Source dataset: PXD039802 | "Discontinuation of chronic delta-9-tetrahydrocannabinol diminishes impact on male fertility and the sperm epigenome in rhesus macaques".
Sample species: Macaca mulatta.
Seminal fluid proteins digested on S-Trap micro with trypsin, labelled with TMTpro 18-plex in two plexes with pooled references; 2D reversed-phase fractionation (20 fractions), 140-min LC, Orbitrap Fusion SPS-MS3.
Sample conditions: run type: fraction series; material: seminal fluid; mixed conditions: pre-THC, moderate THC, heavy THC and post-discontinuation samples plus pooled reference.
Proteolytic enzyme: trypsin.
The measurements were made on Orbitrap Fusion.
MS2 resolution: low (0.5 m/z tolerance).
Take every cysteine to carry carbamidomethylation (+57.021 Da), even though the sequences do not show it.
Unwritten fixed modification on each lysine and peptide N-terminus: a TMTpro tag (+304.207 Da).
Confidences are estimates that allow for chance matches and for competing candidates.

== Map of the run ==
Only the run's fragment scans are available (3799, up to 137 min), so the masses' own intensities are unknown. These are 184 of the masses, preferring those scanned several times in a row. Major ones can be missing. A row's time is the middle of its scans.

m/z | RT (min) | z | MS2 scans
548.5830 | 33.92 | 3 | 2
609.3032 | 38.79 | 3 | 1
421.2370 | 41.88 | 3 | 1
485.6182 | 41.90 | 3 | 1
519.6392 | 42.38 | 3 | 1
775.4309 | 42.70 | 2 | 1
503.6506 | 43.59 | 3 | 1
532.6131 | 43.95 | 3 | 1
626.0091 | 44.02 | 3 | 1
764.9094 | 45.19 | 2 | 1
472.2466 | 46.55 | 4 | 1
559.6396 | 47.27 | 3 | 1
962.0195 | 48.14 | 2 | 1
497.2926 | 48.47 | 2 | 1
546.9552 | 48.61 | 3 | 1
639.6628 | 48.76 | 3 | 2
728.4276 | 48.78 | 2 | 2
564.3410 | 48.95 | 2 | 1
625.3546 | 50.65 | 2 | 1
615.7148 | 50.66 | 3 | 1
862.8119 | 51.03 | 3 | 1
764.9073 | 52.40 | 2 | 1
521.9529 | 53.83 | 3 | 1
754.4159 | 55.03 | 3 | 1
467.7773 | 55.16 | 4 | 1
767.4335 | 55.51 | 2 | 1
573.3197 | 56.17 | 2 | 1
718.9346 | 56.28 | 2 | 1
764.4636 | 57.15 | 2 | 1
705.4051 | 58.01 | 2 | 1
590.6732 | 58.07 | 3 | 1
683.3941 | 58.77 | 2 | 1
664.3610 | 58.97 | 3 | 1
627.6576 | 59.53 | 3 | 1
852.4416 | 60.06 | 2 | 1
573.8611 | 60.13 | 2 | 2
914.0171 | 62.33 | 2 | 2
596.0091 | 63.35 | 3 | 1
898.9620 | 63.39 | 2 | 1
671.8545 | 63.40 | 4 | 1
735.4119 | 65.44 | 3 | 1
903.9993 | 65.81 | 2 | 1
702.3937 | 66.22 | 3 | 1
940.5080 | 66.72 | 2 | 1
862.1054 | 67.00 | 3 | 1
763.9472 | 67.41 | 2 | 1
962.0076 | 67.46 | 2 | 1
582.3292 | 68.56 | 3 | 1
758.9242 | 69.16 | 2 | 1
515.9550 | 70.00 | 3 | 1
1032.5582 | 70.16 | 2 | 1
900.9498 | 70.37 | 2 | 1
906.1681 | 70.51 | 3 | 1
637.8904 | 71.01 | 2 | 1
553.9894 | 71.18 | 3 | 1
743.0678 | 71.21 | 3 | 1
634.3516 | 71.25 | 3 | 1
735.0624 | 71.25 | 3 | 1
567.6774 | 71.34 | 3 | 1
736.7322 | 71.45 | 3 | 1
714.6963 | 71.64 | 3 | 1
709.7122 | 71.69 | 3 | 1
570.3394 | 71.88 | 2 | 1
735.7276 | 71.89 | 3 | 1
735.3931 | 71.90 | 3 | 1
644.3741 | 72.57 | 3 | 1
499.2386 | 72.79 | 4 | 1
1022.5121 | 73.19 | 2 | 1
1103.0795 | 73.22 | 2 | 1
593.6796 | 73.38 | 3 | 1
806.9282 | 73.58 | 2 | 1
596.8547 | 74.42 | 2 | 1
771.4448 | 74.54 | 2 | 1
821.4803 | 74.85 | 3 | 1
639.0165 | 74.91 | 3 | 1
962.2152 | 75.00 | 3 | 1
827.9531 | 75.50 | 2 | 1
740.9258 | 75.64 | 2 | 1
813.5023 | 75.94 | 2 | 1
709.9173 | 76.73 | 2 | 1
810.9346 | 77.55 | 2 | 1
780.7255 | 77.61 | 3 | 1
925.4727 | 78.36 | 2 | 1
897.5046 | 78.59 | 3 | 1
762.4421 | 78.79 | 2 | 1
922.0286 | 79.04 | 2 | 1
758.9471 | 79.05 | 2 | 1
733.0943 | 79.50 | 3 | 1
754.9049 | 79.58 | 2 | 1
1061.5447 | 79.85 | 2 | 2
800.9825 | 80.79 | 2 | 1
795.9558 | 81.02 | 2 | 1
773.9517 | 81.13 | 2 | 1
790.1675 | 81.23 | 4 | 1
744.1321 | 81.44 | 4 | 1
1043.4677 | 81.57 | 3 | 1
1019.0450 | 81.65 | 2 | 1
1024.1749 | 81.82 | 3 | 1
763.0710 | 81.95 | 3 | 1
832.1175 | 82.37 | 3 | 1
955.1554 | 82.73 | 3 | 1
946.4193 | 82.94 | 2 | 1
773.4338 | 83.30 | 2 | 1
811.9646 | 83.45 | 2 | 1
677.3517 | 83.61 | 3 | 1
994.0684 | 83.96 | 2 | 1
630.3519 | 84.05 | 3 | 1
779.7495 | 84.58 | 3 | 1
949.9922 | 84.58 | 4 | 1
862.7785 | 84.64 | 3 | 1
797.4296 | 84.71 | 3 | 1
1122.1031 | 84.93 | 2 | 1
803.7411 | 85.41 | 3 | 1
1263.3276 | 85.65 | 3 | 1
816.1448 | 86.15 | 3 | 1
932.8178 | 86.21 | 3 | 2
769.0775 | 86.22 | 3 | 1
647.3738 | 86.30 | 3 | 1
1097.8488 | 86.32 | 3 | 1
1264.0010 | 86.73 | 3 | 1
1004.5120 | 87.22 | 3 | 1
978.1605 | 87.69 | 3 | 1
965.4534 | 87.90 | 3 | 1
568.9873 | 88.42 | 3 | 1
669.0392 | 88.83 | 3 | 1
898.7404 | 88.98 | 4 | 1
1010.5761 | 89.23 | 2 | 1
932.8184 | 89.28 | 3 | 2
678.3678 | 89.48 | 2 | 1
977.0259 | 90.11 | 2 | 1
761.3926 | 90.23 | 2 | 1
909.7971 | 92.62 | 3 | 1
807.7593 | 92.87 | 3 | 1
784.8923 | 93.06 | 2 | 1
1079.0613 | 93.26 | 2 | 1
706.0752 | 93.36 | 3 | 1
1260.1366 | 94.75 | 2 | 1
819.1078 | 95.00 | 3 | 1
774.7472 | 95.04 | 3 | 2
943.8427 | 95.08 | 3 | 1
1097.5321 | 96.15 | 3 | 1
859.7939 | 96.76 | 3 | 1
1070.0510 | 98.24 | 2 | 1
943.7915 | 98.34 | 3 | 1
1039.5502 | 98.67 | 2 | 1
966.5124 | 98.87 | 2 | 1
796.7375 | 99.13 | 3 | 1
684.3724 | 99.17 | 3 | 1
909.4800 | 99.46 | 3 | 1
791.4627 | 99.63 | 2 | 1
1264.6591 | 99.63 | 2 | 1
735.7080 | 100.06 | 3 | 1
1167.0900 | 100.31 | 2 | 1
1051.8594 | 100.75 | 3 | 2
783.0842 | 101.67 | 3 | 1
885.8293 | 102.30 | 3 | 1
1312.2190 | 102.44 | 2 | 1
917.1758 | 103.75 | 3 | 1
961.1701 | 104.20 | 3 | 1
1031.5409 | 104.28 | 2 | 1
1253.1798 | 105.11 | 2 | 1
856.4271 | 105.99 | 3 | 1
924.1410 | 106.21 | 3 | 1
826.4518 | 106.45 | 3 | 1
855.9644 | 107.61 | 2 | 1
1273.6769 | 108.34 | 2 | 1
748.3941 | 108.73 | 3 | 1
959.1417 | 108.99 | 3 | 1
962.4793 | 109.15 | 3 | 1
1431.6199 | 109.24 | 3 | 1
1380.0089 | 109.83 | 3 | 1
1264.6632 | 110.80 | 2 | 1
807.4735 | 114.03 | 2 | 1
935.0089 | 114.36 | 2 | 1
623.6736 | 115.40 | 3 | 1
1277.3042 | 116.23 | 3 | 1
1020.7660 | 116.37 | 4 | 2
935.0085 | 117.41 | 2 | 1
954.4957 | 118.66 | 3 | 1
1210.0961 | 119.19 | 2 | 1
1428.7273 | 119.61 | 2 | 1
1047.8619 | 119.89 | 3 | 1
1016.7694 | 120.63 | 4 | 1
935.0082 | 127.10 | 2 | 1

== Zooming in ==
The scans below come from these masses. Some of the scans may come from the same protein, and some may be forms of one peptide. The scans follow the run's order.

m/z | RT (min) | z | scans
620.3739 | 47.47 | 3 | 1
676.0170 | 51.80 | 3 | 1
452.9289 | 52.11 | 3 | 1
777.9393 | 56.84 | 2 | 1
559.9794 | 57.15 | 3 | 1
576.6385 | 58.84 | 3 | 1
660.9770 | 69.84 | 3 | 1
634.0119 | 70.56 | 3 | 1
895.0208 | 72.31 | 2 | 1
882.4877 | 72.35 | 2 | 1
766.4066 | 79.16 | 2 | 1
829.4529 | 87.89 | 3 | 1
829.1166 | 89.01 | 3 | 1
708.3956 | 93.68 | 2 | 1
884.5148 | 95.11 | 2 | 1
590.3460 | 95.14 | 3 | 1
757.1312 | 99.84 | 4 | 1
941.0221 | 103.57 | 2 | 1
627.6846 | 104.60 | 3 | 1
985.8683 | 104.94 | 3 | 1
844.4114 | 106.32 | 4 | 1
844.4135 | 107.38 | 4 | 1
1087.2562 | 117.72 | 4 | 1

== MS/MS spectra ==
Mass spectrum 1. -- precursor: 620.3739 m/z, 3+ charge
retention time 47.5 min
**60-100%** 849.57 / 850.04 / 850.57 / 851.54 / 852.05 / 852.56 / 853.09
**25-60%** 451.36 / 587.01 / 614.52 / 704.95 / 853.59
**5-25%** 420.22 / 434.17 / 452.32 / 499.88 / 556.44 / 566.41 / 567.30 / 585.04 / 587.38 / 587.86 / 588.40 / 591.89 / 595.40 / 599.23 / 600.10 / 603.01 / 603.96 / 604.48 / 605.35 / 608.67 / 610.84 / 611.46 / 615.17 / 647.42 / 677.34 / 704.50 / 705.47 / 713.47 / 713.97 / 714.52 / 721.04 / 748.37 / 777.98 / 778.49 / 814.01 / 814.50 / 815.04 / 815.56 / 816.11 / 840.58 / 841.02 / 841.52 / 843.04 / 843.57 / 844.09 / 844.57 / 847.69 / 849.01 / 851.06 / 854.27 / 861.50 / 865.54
Leading candidate: ENEALKDK
Chance of being right: 90%
Source protein: Epididymal protein 3B (EDDM3B, F7G6N7)
Ion assignments: b(7)^2+ (704.95); y(1) (451.36); prec-H2O^3+ (614.52); y(5)^2+ (591.89); b(6)^2+ or y(6)-H2O^2+ (647.42); y(3)^2+ (499.88); y(7)^2+ (713.47); y(2) (566.41); b(3) (677.34); y(4)^2+ (556.44); b(4) (748.37); y(1) iso1 (452.32); b(1) (434.17); b(5) (861.50)

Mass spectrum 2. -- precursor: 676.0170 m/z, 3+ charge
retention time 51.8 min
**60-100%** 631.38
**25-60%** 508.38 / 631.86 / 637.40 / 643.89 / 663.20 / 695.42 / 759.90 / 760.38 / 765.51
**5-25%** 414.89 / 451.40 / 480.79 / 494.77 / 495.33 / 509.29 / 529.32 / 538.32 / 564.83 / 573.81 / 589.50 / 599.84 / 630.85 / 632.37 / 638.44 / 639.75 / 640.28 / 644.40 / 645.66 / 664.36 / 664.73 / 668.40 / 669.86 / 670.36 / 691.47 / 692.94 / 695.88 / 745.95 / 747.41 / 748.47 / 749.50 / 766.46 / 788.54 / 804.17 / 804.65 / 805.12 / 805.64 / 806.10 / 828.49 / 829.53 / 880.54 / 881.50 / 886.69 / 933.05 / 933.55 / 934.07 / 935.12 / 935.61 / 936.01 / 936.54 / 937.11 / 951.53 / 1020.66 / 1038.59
Leading candidate: LCLHCSADQEGK
Chance of being right: 99%
Source protein: Mast/stem cell growth factor receptor (KIT, F6V858)
Ion assignments: b(8)^2+ (631.38); b(10)^2+ (759.90); y(2) (508.38); y(4) (765.51); y(3) (637.40); b(9)^2+ (695.42); y(4)-NH3 (748.47); y(5) (880.54); y(11)^2+ (805.12); b(5)^2+ (494.77); b(4) (828.49); b(7)-H2O^2+ (564.83); b(3) (691.47); y(1) (451.40); b(7)^2+ (573.81); y(7) (1038.59); b(6)^2+ (538.32); y(3) iso1 (638.44); y(9)^2+ (668.40); y(6) (951.53); prec-H2O^3+ (670.36); y(4) iso1 (766.46); y(4)-NH3 iso1 (749.50); b(11)^2+ (788.54); b(4)^2+ (414.89); b(6)-H2O^2+ (529.32); b(4) iso1 (829.53); y(5) iso1 (881.50); y(7)-H2O (1020.66); y(4)-H2O (747.41); y(2) iso1 (509.29); y(8)^2+ (599.84)

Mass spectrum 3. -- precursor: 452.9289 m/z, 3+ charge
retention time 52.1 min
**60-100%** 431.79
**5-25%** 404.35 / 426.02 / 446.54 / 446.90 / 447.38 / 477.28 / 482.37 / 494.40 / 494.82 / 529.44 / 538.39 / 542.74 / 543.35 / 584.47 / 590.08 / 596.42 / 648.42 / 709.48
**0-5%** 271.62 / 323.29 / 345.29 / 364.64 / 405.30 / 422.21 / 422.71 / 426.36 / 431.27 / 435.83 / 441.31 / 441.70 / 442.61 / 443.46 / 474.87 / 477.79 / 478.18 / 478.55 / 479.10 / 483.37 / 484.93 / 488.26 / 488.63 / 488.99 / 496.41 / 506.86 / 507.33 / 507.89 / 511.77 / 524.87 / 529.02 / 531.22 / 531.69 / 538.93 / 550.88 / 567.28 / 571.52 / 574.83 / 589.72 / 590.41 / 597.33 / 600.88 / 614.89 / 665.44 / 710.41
Leading candidate: VPM(+15.99)INHLGR
Chance of being right: 95%
Source protein: Alpha-1-antitrypsin (LOC701220, A0A5F8ANV5)
Ion assignments: prec-H2O^3+ (447.38); b(1) (404.35); y(5) (596.42); y(4) (482.37); y(8)^2+ (477.28); b(3) (648.42); y(6) (709.48); y(5) iso1 (597.33); y(3) (345.29); b(1) iso1 (405.30); y(6) iso1 (710.41)

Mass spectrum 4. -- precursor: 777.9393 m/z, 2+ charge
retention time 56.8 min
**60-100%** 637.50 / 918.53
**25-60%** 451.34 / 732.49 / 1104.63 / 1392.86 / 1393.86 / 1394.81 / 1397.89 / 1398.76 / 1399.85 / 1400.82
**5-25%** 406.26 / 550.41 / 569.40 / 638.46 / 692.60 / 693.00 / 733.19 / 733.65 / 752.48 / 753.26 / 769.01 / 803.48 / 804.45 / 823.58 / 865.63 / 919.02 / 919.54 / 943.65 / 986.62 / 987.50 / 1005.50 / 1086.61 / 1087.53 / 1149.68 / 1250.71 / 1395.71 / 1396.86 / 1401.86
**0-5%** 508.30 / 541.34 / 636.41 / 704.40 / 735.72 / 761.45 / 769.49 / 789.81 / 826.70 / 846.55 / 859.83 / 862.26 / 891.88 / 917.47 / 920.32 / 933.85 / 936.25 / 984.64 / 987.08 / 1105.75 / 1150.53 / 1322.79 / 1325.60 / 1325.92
Leading candidate: unidentified

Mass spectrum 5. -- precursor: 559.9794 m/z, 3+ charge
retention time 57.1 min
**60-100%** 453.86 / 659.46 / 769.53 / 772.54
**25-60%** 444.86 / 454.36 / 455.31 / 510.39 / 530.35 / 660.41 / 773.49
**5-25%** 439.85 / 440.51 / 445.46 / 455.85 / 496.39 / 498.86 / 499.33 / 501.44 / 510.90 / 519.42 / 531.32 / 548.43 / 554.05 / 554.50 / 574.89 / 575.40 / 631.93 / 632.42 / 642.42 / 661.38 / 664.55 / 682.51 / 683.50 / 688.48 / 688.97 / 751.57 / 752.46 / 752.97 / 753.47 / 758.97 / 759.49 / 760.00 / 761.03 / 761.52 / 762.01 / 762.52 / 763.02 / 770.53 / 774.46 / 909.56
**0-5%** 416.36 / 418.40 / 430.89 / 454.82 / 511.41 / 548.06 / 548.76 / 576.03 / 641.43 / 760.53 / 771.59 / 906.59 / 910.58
Leading candidate: LTYSHLENIQR
Chance of being right: 99%
Source protein: Alpha-1-antitrypsin (LOC701220, A0A5F8ANV5)
Ion assignments: y(5) (659.46); y(6) (772.54); b(4) (769.53); b(5)^2+ (453.86); y(6) iso1 (773.49); y(5) iso1 (660.41); b(5)-H2O^2+ (444.86); b(6)^2+ (510.39); y(4) (530.35); y(7)^2+ (455.31); b(4) iso1 (770.53); b(3) (682.51); b(7)^2+ (574.89); b(8)^2+ (631.93); b(9)^2+ (688.48); b(2) (519.42); y(4) iso1 (531.32); y(8)^2+ (498.86); y(7) (909.56); b(3) iso1 (683.50); b(3)-H2O (664.55); y(5)-NH3 (642.42); y(7) iso1 (910.58); y(5)-H2O (641.43); b(1) (418.40); b(5) (906.59); y(3) (416.36)

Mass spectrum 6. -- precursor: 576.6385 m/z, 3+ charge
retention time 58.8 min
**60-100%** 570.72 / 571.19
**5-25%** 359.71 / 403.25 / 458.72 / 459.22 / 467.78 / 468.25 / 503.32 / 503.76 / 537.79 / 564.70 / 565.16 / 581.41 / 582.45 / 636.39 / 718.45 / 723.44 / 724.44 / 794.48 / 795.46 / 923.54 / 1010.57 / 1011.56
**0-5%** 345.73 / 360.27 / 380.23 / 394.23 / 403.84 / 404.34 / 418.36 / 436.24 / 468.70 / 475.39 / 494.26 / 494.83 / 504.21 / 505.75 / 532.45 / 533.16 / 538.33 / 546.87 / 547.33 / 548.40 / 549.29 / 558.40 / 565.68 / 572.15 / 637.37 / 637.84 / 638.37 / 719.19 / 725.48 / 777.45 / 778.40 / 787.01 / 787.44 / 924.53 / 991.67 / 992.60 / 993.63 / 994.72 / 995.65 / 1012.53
Leading candidate: LYHSEASSINFR
Chance of being right: 99%
Source protein: Alpha-1-antitrypsin (LOC701220, A0A5F8ANV5)
Ion assignments: prec-H2O^3+ (570.72); b(2) (581.41); y(7) (794.48); y(6) (723.44); b(5)^2+ (467.78); b(6)^2+ (503.32); y(9) (1010.57); b(3)^2+ (359.71); y(8) (923.54); y(7) iso1 (795.46); y(5) (636.39); b(4)^2+ (403.25); b(3) (718.45); y(9) iso1 (1011.56); y(6) iso1 (724.44); b(2) iso1 (582.45); y(4) (549.29); y(8) iso1 (924.53); y(5) iso1 (637.37); b(7)^2+ (546.87); b(1) (418.36); y(3) (436.24); b(4)-H2O (787.44)

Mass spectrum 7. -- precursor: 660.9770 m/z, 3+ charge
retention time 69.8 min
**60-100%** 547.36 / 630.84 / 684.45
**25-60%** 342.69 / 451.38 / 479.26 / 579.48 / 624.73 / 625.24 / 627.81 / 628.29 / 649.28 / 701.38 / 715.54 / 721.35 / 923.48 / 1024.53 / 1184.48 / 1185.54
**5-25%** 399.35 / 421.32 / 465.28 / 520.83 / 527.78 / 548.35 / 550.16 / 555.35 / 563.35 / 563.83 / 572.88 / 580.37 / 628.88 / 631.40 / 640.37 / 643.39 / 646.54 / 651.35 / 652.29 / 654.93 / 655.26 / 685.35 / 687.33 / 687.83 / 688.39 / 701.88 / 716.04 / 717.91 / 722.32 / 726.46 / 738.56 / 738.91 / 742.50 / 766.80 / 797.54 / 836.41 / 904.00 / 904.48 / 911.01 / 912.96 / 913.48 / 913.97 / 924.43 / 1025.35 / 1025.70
Leading candidate: IEHICTSDNWMDR
Chance of being right: 99%
Source protein: Epididymal protein 3B (EDDM3B, F7G6N7)
Ion assignments: b(3) (684.45); b(8)^2+ (630.84); b(2) (547.36); y(9) (1184.48); y(8) (1024.53); y(5) (721.35); b(3)^2+ (342.69); y(7) (923.48); y(10)^2+ (649.28); y(9) iso1 (1185.54); b(5)^2+ or y(11)^3+ (479.26); b(12)^2+ (904.00); b(9)^2+ (687.83); y(6) (836.41); b(4) (797.54); b(4)^2+ (399.35); b(3) iso1 (685.35); y(11)^2+ (717.91); b(2) iso1 (548.35); y(3) (421.32); prec-H2O^3+ (655.26); y(7) iso1 (924.43); b(6)-H2O^2+ (520.83); y(5) iso1 (722.32); y(8) iso1 (1025.35)

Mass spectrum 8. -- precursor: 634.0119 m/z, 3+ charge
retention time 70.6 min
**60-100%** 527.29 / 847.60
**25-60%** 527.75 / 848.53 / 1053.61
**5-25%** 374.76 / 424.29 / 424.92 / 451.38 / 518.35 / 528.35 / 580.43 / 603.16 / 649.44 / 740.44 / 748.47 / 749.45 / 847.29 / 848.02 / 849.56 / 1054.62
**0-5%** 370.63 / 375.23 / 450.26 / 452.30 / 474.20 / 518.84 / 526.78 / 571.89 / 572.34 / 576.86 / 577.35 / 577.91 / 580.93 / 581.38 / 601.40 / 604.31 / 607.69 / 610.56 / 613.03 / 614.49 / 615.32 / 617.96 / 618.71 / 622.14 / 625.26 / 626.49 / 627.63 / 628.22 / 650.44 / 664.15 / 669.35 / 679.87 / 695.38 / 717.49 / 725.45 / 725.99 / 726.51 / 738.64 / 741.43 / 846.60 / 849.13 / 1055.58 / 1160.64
Leading candidate: IACVVPSECEK
Chance of being right: 99%
Source protein: Sodium/glucose cotransporter 1 (SLC5A1, F7GMX1)
Ion assignments: y(6)^2+ (527.29); b(5) (847.60); y(6) (1053.61); b(5)^2+ (424.29); b(4) (748.47); y(1) (451.38); y(6) iso1 (1054.62); y(6)-H2O^2+ (518.35); y(2) (580.43); y(3) (740.44); b(3) (649.44); b(4) iso1 (749.45); y(7)^2+ (576.86); b(10)^2+ (725.45); b(8)-H2O^2+ (571.89); y(3) iso1 (741.43); y(1) iso1 (452.30); b(8)^2+ (580.93); b(3) iso1 (650.44); b(8) (1160.64)

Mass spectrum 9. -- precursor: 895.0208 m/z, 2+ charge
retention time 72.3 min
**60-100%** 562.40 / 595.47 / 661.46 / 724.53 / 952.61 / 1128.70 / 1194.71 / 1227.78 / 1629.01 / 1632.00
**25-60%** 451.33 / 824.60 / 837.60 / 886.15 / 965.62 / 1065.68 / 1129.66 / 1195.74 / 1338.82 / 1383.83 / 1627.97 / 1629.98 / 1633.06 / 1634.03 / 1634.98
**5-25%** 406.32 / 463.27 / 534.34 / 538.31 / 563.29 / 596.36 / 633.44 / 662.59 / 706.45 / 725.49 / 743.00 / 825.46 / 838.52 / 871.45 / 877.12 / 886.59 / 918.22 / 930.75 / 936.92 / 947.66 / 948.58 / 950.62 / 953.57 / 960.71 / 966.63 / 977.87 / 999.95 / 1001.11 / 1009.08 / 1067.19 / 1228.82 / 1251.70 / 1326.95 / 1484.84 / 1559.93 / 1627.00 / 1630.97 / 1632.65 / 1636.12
Leading candidate: TGVVYQIEGSK
Chance of being right: 99%
Source protein: Soluble calcium-activated nucleotidase 1 (CANT1, A0A5F8ACC7)
Ion assignments: b(4) (661.46); y(7) (1128.70); y(3) (595.47); b(8) (1194.71); y(4) (724.53); b(3) (562.40); b(6) (952.61); y(8) (1227.78); b(5) (824.60); b(7) (1065.68); y(5) (837.60); y(10) (1383.83); prec-H2O^2+ (886.15); y(7) iso1 (1129.66); b(10) (1338.82); y(6) (965.62); b(8) iso1 (1195.74); y(1) (451.33); a(3) (534.34); y(4)-H2O (706.45); b(6) iso1 (953.57); y(8) iso1 (1228.82); b(2) (463.27); b(9) (1251.70); y(2) (538.31); y(4) iso1 (725.49); b(1) (406.32); y(5) iso1 (838.52); y(6)-H2O (947.66); b(5) iso1 (825.46); a(4) (633.44); y(3) iso1 (596.36); y(9) (1326.95); b(3) iso1 (563.29); y(6) iso1 (966.63); b(4) iso1 (662.59)

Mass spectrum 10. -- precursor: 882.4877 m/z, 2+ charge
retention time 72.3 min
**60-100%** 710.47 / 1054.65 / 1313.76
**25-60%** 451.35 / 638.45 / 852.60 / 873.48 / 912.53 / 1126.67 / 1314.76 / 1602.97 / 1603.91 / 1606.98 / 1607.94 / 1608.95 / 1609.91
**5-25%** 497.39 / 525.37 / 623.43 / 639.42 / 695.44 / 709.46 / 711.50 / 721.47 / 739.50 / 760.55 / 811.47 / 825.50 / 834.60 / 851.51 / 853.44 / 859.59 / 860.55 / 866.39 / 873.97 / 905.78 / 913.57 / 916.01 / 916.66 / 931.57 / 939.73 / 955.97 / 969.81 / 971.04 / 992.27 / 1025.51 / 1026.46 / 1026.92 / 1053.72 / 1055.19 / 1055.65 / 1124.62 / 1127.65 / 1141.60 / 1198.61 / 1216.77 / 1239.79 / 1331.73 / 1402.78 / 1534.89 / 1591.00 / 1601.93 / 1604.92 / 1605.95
Leading candidate: GYLTLSDSGDK
Chance of being right: 99%
Source protein: Soluble calcium-activated nucleotidase 1 (CANT1, A0A5F8ACC7)
Ion assignments: y(4) (710.47); b(7) (1054.65); b(10) (1313.76); y(1) (451.35); y(6) (912.53); y(8) (1126.67); b(3) (638.45); prec-H2O^2+ (873.48); b(5) (852.60); b(10) iso1 (1314.76); y(7) (1025.51); b(4) (739.50); b(2) (525.37); y(9) (1239.79); y(5) (825.50); y(6) iso1 (913.57); b(6) (939.73); y(3) (623.43); y(8) iso1 (1127.65); b(8) (1141.60); b(5)-H2O (834.60); y(7) iso1 (1026.46); b(8)-NH3 (1124.62); b(3) iso1 (639.42); a(2) (497.39); b(4)-H2O (721.47); b(5) iso1 (853.44); b(9) (1198.61); y(10) (1402.78)

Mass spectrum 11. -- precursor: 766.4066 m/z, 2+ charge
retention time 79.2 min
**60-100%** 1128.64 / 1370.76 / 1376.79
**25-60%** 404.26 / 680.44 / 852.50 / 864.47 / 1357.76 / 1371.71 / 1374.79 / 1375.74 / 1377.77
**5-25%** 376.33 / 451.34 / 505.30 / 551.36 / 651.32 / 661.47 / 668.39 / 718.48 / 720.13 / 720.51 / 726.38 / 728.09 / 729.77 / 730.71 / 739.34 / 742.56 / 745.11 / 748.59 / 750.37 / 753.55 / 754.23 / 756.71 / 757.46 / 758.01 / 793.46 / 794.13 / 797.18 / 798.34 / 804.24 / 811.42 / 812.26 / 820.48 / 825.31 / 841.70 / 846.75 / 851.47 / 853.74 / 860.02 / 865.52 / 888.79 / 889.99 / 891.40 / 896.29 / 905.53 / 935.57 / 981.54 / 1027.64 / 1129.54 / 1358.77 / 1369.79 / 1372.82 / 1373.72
Leading candidate: VFEIAYSQDR
Chance of being right: 99%
Source protein: Beta-galactosidase (GLB1, A0A1D5RDB4)
Ion assignments: y(9) (1128.64); b(9) (1357.76); b(3) (680.44); b(1) (404.26); b(5) (864.47); y(7) (852.50); b(6) (1027.64); b(4) (793.46); y(6) (739.34); y(9) iso1 (1129.54); y(8) (981.54); y(5) (668.39); prec-H2O^2+ (757.46); a(1) (376.33); b(9) iso1 (1358.77); y(5)-NH3 (651.32); b(2) (551.36); y(4) (505.30); b(5) iso1 (865.52)

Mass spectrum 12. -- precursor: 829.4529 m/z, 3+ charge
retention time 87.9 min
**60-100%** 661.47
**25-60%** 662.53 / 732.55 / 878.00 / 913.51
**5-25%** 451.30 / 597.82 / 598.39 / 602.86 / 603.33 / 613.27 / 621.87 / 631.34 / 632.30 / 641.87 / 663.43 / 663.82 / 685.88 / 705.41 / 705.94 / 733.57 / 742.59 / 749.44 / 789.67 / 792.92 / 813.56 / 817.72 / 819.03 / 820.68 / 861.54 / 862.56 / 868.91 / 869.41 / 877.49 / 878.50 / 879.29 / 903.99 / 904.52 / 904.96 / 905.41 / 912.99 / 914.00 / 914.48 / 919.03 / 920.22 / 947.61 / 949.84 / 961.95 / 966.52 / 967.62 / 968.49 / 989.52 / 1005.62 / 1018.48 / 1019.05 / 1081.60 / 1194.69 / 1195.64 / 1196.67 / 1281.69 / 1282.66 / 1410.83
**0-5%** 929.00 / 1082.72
Leading candidate: IFSNEADLSGASQEAPLK with an M+1 precursor
Chance of being right: 55%
Not ruled out: IFSN(+0.98)EADLSGASQEAPLK [25%]
A deamidated peptide is hard to tell from a heavier isotope of the unmodified one.
Source protein: Alpha-1-antitrypsin (LOC701220, A0A5F8ANV5), if the peptide is right
Ion assignments under the best match: y(3) (661.47); y(3) iso1 (662.53); y(4) (732.55); b(15)^2+ (912.99); b(5)-NH3 (878.50); y(4) iso1 (733.57); y(5) (861.54); b(5)-H2O or b(14)^2+ (877.49); b(8) (1194.69); y(1) (451.30); b(11)^2+ (705.41); y(5) iso1 (862.56); b(9) (1281.69); b(9) iso1 (1282.66); y(6) (989.52); b(7) (1081.60); b(6) (966.52); b(15)-H2O^2+ (903.99); y(9)^2+ (602.86); b(7) iso1 (1082.72)

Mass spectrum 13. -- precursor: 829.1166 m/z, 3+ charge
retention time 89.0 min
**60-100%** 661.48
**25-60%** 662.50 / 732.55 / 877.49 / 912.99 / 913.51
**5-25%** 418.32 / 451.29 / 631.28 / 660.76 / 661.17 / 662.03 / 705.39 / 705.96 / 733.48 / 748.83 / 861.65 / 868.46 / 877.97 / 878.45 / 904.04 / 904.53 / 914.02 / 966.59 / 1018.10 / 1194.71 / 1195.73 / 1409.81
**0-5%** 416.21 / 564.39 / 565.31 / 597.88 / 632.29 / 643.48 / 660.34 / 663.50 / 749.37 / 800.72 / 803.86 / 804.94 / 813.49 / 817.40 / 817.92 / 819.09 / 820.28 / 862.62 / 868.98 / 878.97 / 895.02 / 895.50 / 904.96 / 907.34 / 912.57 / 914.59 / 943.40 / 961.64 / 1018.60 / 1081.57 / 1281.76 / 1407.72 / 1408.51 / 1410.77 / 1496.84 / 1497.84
Leading candidate: IFSNEADLSGASQEAPLK
Chance of being right: 99%
Source protein: Alpha-1-antitrypsin (LOC701220, A0A5F8ANV5)
Ion assignments: y(3) (661.48); b(15)^2+ (912.99); b(14)^2+ (877.49); y(4) (732.55); b(8) (1194.71); b(11)^2+ (705.39); y(5) (861.65); b(11) (1409.81); y(1) (451.29); y(4) iso1 (733.48); b(15)-H2O^2+ (904.04); b(8) iso1 (1195.73); b(14)-H2O^2+ (868.46); b(17)^2+ (1018.10); b(1) (418.32); b(6) (966.59); b(12) (1496.84); b(9) (1281.76); b(5) (895.50); b(7) (1081.57); b(11) iso1 (1410.77); b(12) iso1 (1497.84); y(5) iso1 (862.62); y(3)-H2O (643.48); y(2) (564.39)

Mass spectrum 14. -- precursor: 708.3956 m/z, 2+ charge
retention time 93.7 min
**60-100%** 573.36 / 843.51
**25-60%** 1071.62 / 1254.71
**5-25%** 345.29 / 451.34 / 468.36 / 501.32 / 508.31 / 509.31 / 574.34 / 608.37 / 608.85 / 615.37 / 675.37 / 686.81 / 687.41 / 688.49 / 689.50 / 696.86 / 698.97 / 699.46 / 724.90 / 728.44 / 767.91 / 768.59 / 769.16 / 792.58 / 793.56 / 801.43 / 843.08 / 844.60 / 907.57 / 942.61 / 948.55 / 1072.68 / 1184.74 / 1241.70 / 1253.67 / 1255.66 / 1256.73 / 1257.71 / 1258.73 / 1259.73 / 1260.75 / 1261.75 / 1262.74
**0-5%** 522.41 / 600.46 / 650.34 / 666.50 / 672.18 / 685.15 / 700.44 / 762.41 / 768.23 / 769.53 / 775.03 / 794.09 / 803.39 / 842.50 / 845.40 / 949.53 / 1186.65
Leading candidate: unidentified

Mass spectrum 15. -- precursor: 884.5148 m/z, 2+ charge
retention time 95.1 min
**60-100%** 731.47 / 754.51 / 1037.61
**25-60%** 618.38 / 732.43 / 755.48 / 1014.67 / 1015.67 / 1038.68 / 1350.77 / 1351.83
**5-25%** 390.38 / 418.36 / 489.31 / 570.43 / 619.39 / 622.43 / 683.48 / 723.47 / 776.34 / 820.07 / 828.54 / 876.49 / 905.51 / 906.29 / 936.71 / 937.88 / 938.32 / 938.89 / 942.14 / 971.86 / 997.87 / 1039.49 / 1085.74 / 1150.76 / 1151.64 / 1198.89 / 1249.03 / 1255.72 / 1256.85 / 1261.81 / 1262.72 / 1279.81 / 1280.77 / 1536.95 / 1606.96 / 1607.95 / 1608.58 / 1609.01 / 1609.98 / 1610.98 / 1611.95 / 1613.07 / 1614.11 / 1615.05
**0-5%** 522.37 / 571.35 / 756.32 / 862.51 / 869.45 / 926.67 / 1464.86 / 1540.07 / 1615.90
Leading candidate: LAELPADALGPLQR
Chance of being right: 99%
Source protein: Insulin-like growth factor-binding protein complex acid labile subunit (IGFALS, F6Y7Q4)
Ion assignments: y(7) (754.51); b(4) (731.47); y(10) (1037.61); b(7) (1014.67); y(7) iso1 (755.48); b(3) (618.38); y(10) iso1 (1038.68); b(7) iso1 (1015.67); b(4) iso1 (732.43); y(13) (1350.77); y(11) (1150.76); b(1) (418.36); y(11) iso1 (1151.64); y(12) (1279.81); b(2) (489.31); b(3) iso1 (619.39); y(5) (570.43); b(9) (1198.89); y(12)-H2O (1261.81); y(6) (683.48); b(10) (1255.72); b(5) (828.54); a(1) (390.38); b(8) (1085.74); y(8) (869.45)

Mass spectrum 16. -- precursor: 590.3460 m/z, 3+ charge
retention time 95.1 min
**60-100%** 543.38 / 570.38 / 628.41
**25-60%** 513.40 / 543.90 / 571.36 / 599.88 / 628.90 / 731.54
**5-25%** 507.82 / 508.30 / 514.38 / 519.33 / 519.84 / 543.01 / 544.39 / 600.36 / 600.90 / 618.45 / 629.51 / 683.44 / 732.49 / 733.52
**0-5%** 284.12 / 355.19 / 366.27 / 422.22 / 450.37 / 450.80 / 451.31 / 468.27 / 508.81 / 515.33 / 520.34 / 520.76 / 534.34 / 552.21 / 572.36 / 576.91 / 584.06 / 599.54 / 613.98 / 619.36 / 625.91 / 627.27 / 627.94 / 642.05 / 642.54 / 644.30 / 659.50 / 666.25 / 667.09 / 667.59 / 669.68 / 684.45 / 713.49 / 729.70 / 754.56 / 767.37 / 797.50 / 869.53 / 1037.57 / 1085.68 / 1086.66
Leading candidate: LAELPADALGPLQR with an M+1 precursor
Chance of being right: 99%
Source protein: Insulin-like growth factor-binding protein complex acid labile subunit (IGFALS, F6Y7Q4)
Ion assignments: y(5) (570.38); b(8)^2+ (543.38); b(10)^2+ (628.41); y(4) (513.40); b(4) (731.54); b(9)^2+ (599.88); y(5) iso1 (571.36); b(7)^2+ (507.82); y(10)^2+ (519.33); y(6) (683.44); y(4) iso1 (514.38); b(4) iso1 (732.49); b(3) (618.45); y(6) iso1 (684.45); b(8) (1085.68); b(13)^2+ (797.50); b(4)-H2O (713.49); y(8) (869.53); y(7) (754.56); b(8)-H2O^2+ (534.34); b(8) iso1 (1086.66); b(3) iso1 (619.36)

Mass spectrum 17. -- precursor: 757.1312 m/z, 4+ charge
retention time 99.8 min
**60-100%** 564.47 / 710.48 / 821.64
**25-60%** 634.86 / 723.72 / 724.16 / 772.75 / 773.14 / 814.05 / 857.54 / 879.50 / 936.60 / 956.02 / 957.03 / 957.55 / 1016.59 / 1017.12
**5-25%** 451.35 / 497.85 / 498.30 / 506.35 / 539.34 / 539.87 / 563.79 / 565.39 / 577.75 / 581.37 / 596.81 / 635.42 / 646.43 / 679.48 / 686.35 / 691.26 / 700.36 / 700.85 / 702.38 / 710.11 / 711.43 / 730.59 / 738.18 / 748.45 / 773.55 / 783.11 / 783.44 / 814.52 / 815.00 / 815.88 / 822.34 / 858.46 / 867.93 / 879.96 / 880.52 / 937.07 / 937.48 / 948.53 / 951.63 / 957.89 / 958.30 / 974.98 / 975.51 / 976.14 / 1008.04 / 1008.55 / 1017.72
Leading candidate: YIEFHCNMDGYVDRIEDLK
Chance of being right: 99%
Source protein: Epididymal protein 3B (EDDM3B, F7G6N7)
Ion assignments: b(3) (710.48); b(17)^3+ (821.64); y(2) (564.47); y(14)^2+ (1016.59); b(4) (857.54); y(13)^2+ (936.60); y(16)^3+ (773.14); y(11)^2+ (814.05); b(7)^2+ (634.86); y(15)^3+ (724.16); y(12)^2+ (879.50); b(5)^2+ (497.85); y(3) (679.48); b(3) iso1 (711.43); y(1) (451.35); b(4) iso1 (858.46); b(13)^2+ (974.98); b(2) (581.37); y(2) iso1 (565.39); b(11)^2+ (867.93)

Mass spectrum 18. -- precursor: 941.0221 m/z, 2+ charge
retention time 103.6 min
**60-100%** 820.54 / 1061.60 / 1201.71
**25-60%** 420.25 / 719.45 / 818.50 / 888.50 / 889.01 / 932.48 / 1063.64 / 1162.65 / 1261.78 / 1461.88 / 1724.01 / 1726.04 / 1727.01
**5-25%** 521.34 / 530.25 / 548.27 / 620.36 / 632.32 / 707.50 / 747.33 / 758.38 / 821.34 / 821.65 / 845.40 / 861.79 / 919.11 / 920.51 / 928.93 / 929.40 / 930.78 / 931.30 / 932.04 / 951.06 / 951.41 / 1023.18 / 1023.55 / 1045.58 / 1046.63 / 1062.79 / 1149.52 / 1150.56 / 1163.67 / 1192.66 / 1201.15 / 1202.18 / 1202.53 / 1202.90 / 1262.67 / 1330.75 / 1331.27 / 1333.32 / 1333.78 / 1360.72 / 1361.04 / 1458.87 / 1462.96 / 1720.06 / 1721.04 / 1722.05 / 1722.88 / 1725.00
Leading candidate: DTVVVQDLGNIFTR
Chance of being right: 99%
Source protein: Carboxypeptidase (CTSA, F7G1E1)
Ion assignments: y(7) (820.54); b(7) (1061.60); y(13) (1461.88); b(4) (719.45); y(9) (1063.64); prec-H2O^2+ (932.48); b(5) (818.50); y(10) (1162.65); b(1) (420.25); y(11) (1261.78); y(13) iso1 (1462.96); y(9)-H2O (1045.58); b(3) (620.36); y(9)-H2O iso1 (1046.63); b(7) iso1 (1062.79); y(11) iso1 (1262.67); y(12) (1360.72); b(11) (1458.87); y(10) iso1 (1163.67); y(5)-H2O (632.32); y(6) (707.50); b(2) (521.34)

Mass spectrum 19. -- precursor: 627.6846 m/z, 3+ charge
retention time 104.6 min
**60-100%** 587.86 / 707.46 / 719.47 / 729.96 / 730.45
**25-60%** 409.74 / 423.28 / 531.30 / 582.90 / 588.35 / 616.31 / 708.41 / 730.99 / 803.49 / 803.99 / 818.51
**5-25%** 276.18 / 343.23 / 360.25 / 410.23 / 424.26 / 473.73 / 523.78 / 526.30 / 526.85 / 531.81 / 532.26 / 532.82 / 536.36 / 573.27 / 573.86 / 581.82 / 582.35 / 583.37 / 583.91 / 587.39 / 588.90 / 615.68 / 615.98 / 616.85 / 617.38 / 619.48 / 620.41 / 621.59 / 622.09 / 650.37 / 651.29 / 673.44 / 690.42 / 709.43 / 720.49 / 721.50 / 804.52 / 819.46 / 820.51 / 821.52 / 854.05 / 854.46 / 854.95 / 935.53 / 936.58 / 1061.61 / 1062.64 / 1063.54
The same neutral mass as scan 18, in a different charge state. The peaks in common include that scan's b(3), b(4), b(5), b(7), y(6), y(7) and y(9).
Leading candidate: DTVVVQDLGNIFTR
Chance of being right: 99%
Source protein: Carboxypeptidase (CTSA, F7G1E1)
Ion assignments: b(11)^2+ (729.96); y(6) (707.46); b(4) (719.47); b(8)^2+ (587.86); b(7)^2+ (531.30); b(12)^2+ (803.49); b(9)^2+ (616.31); y(3) (423.28); y(6) iso1 (708.41); b(5) (818.51); b(13)^2+ (854.05); y(5) (650.37); y(7) (820.51); b(3) (620.41); y(8) (935.53); b(4) iso1 (720.49); y(9) (1063.54); y(10)^2+ (581.82); y(2) (276.18); y(5) iso1 (651.29); b(7) (1061.61); y(4) (536.36); b(5) iso1 (819.46); y(8) iso1 (936.58); y(6)-NH3 (690.42); y(3) iso1 (424.26); b(7) iso1 (1062.64); y(7) iso1 (821.52); b(10)^2+ (673.44)

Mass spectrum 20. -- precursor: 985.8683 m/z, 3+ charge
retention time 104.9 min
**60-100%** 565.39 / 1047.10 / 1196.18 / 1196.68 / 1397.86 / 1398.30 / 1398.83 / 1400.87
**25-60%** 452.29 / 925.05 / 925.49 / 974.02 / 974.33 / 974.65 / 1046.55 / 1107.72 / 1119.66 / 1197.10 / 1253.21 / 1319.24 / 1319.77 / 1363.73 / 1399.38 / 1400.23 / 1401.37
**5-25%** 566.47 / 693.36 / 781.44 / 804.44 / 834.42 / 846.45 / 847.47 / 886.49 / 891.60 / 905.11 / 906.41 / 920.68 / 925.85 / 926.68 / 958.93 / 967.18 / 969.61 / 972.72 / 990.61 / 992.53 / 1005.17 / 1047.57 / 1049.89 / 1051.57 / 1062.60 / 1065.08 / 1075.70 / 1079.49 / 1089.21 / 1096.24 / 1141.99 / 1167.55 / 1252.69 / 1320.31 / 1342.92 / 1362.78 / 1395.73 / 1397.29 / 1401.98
Leading candidate: FIPNTDDQIIVALKSEEDSGR
Chance of being right: 99%
Source protein: Soluble calcium-activated nucleotidase 1 (CANT1, A0A5F8ACC7)
Ion assignments: y(19)^2+ (1196.18); b(2) (565.39); b(1) (452.29); b(18)^2+ (1319.24); y(14)^2+ (925.05); b(7) (1107.72); b(2) iso1 (566.47); y(20)^2+ or b(17)-H2O^2+ (1252.69); y(10) (1395.73); b(14)^2+ (1089.21); y(12)^2+ (804.44); b(6) (992.53); b(19)^2+ (1362.78)

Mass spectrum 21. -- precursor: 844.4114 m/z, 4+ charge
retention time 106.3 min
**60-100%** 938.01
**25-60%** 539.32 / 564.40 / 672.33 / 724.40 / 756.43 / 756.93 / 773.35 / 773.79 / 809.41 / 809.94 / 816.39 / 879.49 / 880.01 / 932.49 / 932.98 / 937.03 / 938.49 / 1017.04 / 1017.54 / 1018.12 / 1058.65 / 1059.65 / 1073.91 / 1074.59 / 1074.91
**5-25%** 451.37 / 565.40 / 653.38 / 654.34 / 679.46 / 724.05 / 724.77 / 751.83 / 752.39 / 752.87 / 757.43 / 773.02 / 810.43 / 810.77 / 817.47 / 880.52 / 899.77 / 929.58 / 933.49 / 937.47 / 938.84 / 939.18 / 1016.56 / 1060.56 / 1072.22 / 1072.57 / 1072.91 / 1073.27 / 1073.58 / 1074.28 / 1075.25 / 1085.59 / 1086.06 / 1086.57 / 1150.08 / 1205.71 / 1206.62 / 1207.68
Relative to scan 17, this peptide measures about 349.12 Da heavier. Shared peaks include scan 17's y(1), y(2), y(3), y(12)^2+, y(13)^2+, y(14)^2+, y(15)^3+ and y(16)^3+. Moved by the same mass, divided by the ion's charge: that scan's b(7)^2+ to 809.41 (b(10)^2+ here), b(17)^3+ to 938.01 (b(20)^3+ here).
Leading candidate: SFNYIEFHCN(+0.98)MDGYVDRIEDLK
Chance of being right: 95%
Source protein: Epididymal protein 3B (EDDM3B, F7G6N7)
Ion assignments: b(20)^3+ (938.01); y(2) (564.40); b(6) (1058.65); y(10)^2+ (756.43); y(14)^2+ (1017.04); b(10)^2+ (809.41); y(12)^2+ (879.49); b(6) iso1 (1059.65); b(4) (816.39); y(15)^3+ (724.40); y(16)^3+ (773.35); y(13)^2+ (937.03); b(12)^2+ (932.49); b(2) (539.32); b(7) (1205.71); b(3) (653.38); y(2) iso1 (565.40); y(15)^2+ (1085.59); y(3) (679.46); b(5) (929.58); y(1) (451.37); b(9)^2+ (751.83)

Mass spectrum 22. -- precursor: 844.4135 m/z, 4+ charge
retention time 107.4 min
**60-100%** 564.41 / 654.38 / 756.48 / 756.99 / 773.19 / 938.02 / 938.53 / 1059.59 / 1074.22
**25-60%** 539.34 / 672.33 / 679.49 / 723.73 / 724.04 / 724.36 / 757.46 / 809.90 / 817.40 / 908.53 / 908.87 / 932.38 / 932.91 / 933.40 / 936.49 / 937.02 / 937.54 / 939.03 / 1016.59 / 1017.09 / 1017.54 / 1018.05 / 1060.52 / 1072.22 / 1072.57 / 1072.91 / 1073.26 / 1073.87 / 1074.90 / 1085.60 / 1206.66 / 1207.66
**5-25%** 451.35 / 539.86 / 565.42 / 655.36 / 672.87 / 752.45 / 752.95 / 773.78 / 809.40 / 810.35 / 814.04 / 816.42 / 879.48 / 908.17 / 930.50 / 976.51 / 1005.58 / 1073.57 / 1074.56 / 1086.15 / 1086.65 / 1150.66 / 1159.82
Same precursor as scan 21. A modification may sit on another residue here, which would move the fragments between the two sites. Recurring here: that scan's b(12)^2+, y(1), y(2), y(3), y(10)^2+, y(12)^2+, y(14)^2+ and y(15)^3+.
Leading candidate: SFN(+0.98)YIEFHCNMDGYVDRIEDLK
Chance of being right: 90%
Source protein: Epididymal protein 3B (EDDM3B, F7G6N7)
Ion assignments: y(2) (564.41); y(10)^2+ (756.48); b(3) (654.38); b(6) (1059.59); b(7) (1206.66); b(2) (539.34); b(4) (817.40); y(14)^2+ (1016.59); y(15)^3+ (724.04); b(12)^2+ (932.38); b(7) iso1 (1207.66); b(8)^2+ or y(14)-H2O^3+ (672.33); y(3) (679.49); b(6) iso1 (1060.52); y(13)^2+ (936.49); b(3) iso1 (655.36); y(11)^2+ (814.04); b(5) (930.50); y(1) (451.35); y(12)^2+ (879.48); b(9)^2+ (752.45); y(2) iso1 (565.42); b(10)^2+ (809.40)

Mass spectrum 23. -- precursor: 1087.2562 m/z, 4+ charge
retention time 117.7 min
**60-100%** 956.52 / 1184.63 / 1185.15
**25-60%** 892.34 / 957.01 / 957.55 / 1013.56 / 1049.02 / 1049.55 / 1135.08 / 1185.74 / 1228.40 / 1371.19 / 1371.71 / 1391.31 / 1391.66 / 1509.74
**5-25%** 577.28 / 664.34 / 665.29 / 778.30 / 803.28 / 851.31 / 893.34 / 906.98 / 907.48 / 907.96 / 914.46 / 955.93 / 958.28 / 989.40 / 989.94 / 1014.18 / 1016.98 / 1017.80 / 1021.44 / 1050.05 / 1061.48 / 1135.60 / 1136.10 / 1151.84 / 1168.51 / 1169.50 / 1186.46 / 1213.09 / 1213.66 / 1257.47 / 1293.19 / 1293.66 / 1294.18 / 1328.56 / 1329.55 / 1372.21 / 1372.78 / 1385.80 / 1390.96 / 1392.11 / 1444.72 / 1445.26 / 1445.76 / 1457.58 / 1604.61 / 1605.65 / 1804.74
Leading candidate: LSLQNTAEIQHCLVNAGDVGCGVFECFENNSCEIR with an M+1 precursor
Chance of being right: 65%
Not ruled out: LSLQN(+0.98)TAEIQHCLVNAGDVGCGVFECFENNSCEIR [5%]
Source protein: Stanniocalcin-2 (STC2, F6WDI3), if the peptide is right
Ion assignments under the best match: b(14)^2+ (956.52); b(19)^2+ (1184.63); b(16)^2+ (1049.55); b(25)^2+ (1509.74); b(18)^2+ (1135.08); b(23)^2+ (1371.19); y(7) (892.34); b(15)^2+ (1013.56); b(10)-NH3 (1385.80); b(21)^2+ (1293.19); y(10) (1328.56); y(12) (1604.61); y(5) (664.34); y(6) (778.30); y(11) (1457.58); b(13)^2+ (906.98); y(8) (1021.44); y(16)^2+ (989.40); y(12) iso1 (1605.65); y(7) iso1 (893.34); y(10) iso1 (1329.55); y(9) (1168.51); y(4) (577.28); y(5) iso1 (665.29); b(20)^2+ (1213.09); b(24)^2+ (1444.72); y(9) iso1 (1169.50)

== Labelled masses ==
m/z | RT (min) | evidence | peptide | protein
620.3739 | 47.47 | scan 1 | ENEALKDK | EDDM3B
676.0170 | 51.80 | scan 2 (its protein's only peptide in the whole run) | LCLHCSADQEGK | KIT (rests on one peptide)
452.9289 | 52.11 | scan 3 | VPM(+15.99)INHLGR | Alpha-1-antitrypsin (A0A5F8ANV5)
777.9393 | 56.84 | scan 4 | unknown | -
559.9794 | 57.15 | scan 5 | LTYSHLENIQR | Alpha-1-antitrypsin (A0A5F8ANV5)
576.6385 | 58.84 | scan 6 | LYHSEASSINFR | Alpha-1-antitrypsin (A0A5F8ANV5)
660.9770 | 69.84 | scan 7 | IEHICTSDNWMDR | EDDM3B
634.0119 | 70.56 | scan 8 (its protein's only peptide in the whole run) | IACVVPSECEK | SLC5A1 (rests on one peptide)
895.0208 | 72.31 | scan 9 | TGVVYQIEGSK | CANT1
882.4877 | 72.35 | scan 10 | GYLTLSDSGDK | CANT1
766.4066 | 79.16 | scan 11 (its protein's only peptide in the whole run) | VFEIAYSQDR | GLB1 (rests on one peptide)
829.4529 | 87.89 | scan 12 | IFSNEADLSGASQEAPLK with an M+1 precursor (uncertain) | Alpha-1-antitrypsin (A0A5F8ANV5), if the peptide is right
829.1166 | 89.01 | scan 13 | IFSNEADLSGASQEAPLK | Alpha-1-antitrypsin (A0A5F8ANV5)
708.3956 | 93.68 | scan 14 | unknown | -
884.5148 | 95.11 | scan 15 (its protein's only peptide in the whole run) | LAELPADALGPLQR | IGFALS (rests on one peptide)
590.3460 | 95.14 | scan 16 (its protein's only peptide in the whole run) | LAELPADALGPLQR with an M+1 precursor | IGFALS (rests on one peptide)
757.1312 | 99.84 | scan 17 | YIEFHCNMDGYVDRIEDLK | EDDM3B
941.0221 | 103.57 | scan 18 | DTVVVQDLGNIFTR | CTSA
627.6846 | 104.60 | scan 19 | DTVVVQDLGNIFTR | CTSA
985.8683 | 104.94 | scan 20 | FIPNTDDQIIVALKSEEDSGR | CANT1
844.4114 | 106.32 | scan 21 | SFNYIEFHCN(+0.98)MDGYVDRIEDLK | EDDM3B
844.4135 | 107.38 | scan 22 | SFN(+0.98)YIEFHCNMDGYVDRIEDLK | EDDM3B
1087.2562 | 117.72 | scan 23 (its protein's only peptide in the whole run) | LSLQNTAEIQHCLVNAGDVGCGVFECFENNSCEIR with an M+1 precursor (uncertain) | STC2, if the peptide is right (rests on one peptide)

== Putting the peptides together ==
- Scans 1, 7, 17, 21 and 22: 4 peptides of Epididymal protein 3B (EDDM3B, F7G6N7). These scans cover residues 56-63, 76-88 and 119-140 of its 147 residues.
- Scans 3, 5, 6 and 13: 4 peptides of Alpha-1-antitrypsin (LOC701220, A0A5F8ANV5). These scans cover residues 162-173, 243-251, 292-302 and 336-353 of its 419 residues. Scan 12 may belong here too.
- Scans 9, 10 and 20: 3 peptides of Soluble calcium-activated nucleotidase 1 (CANT1, A0A5F8ACC7). These scans cover residues 181-191, 233-243 and 398-418 of its 450 residues.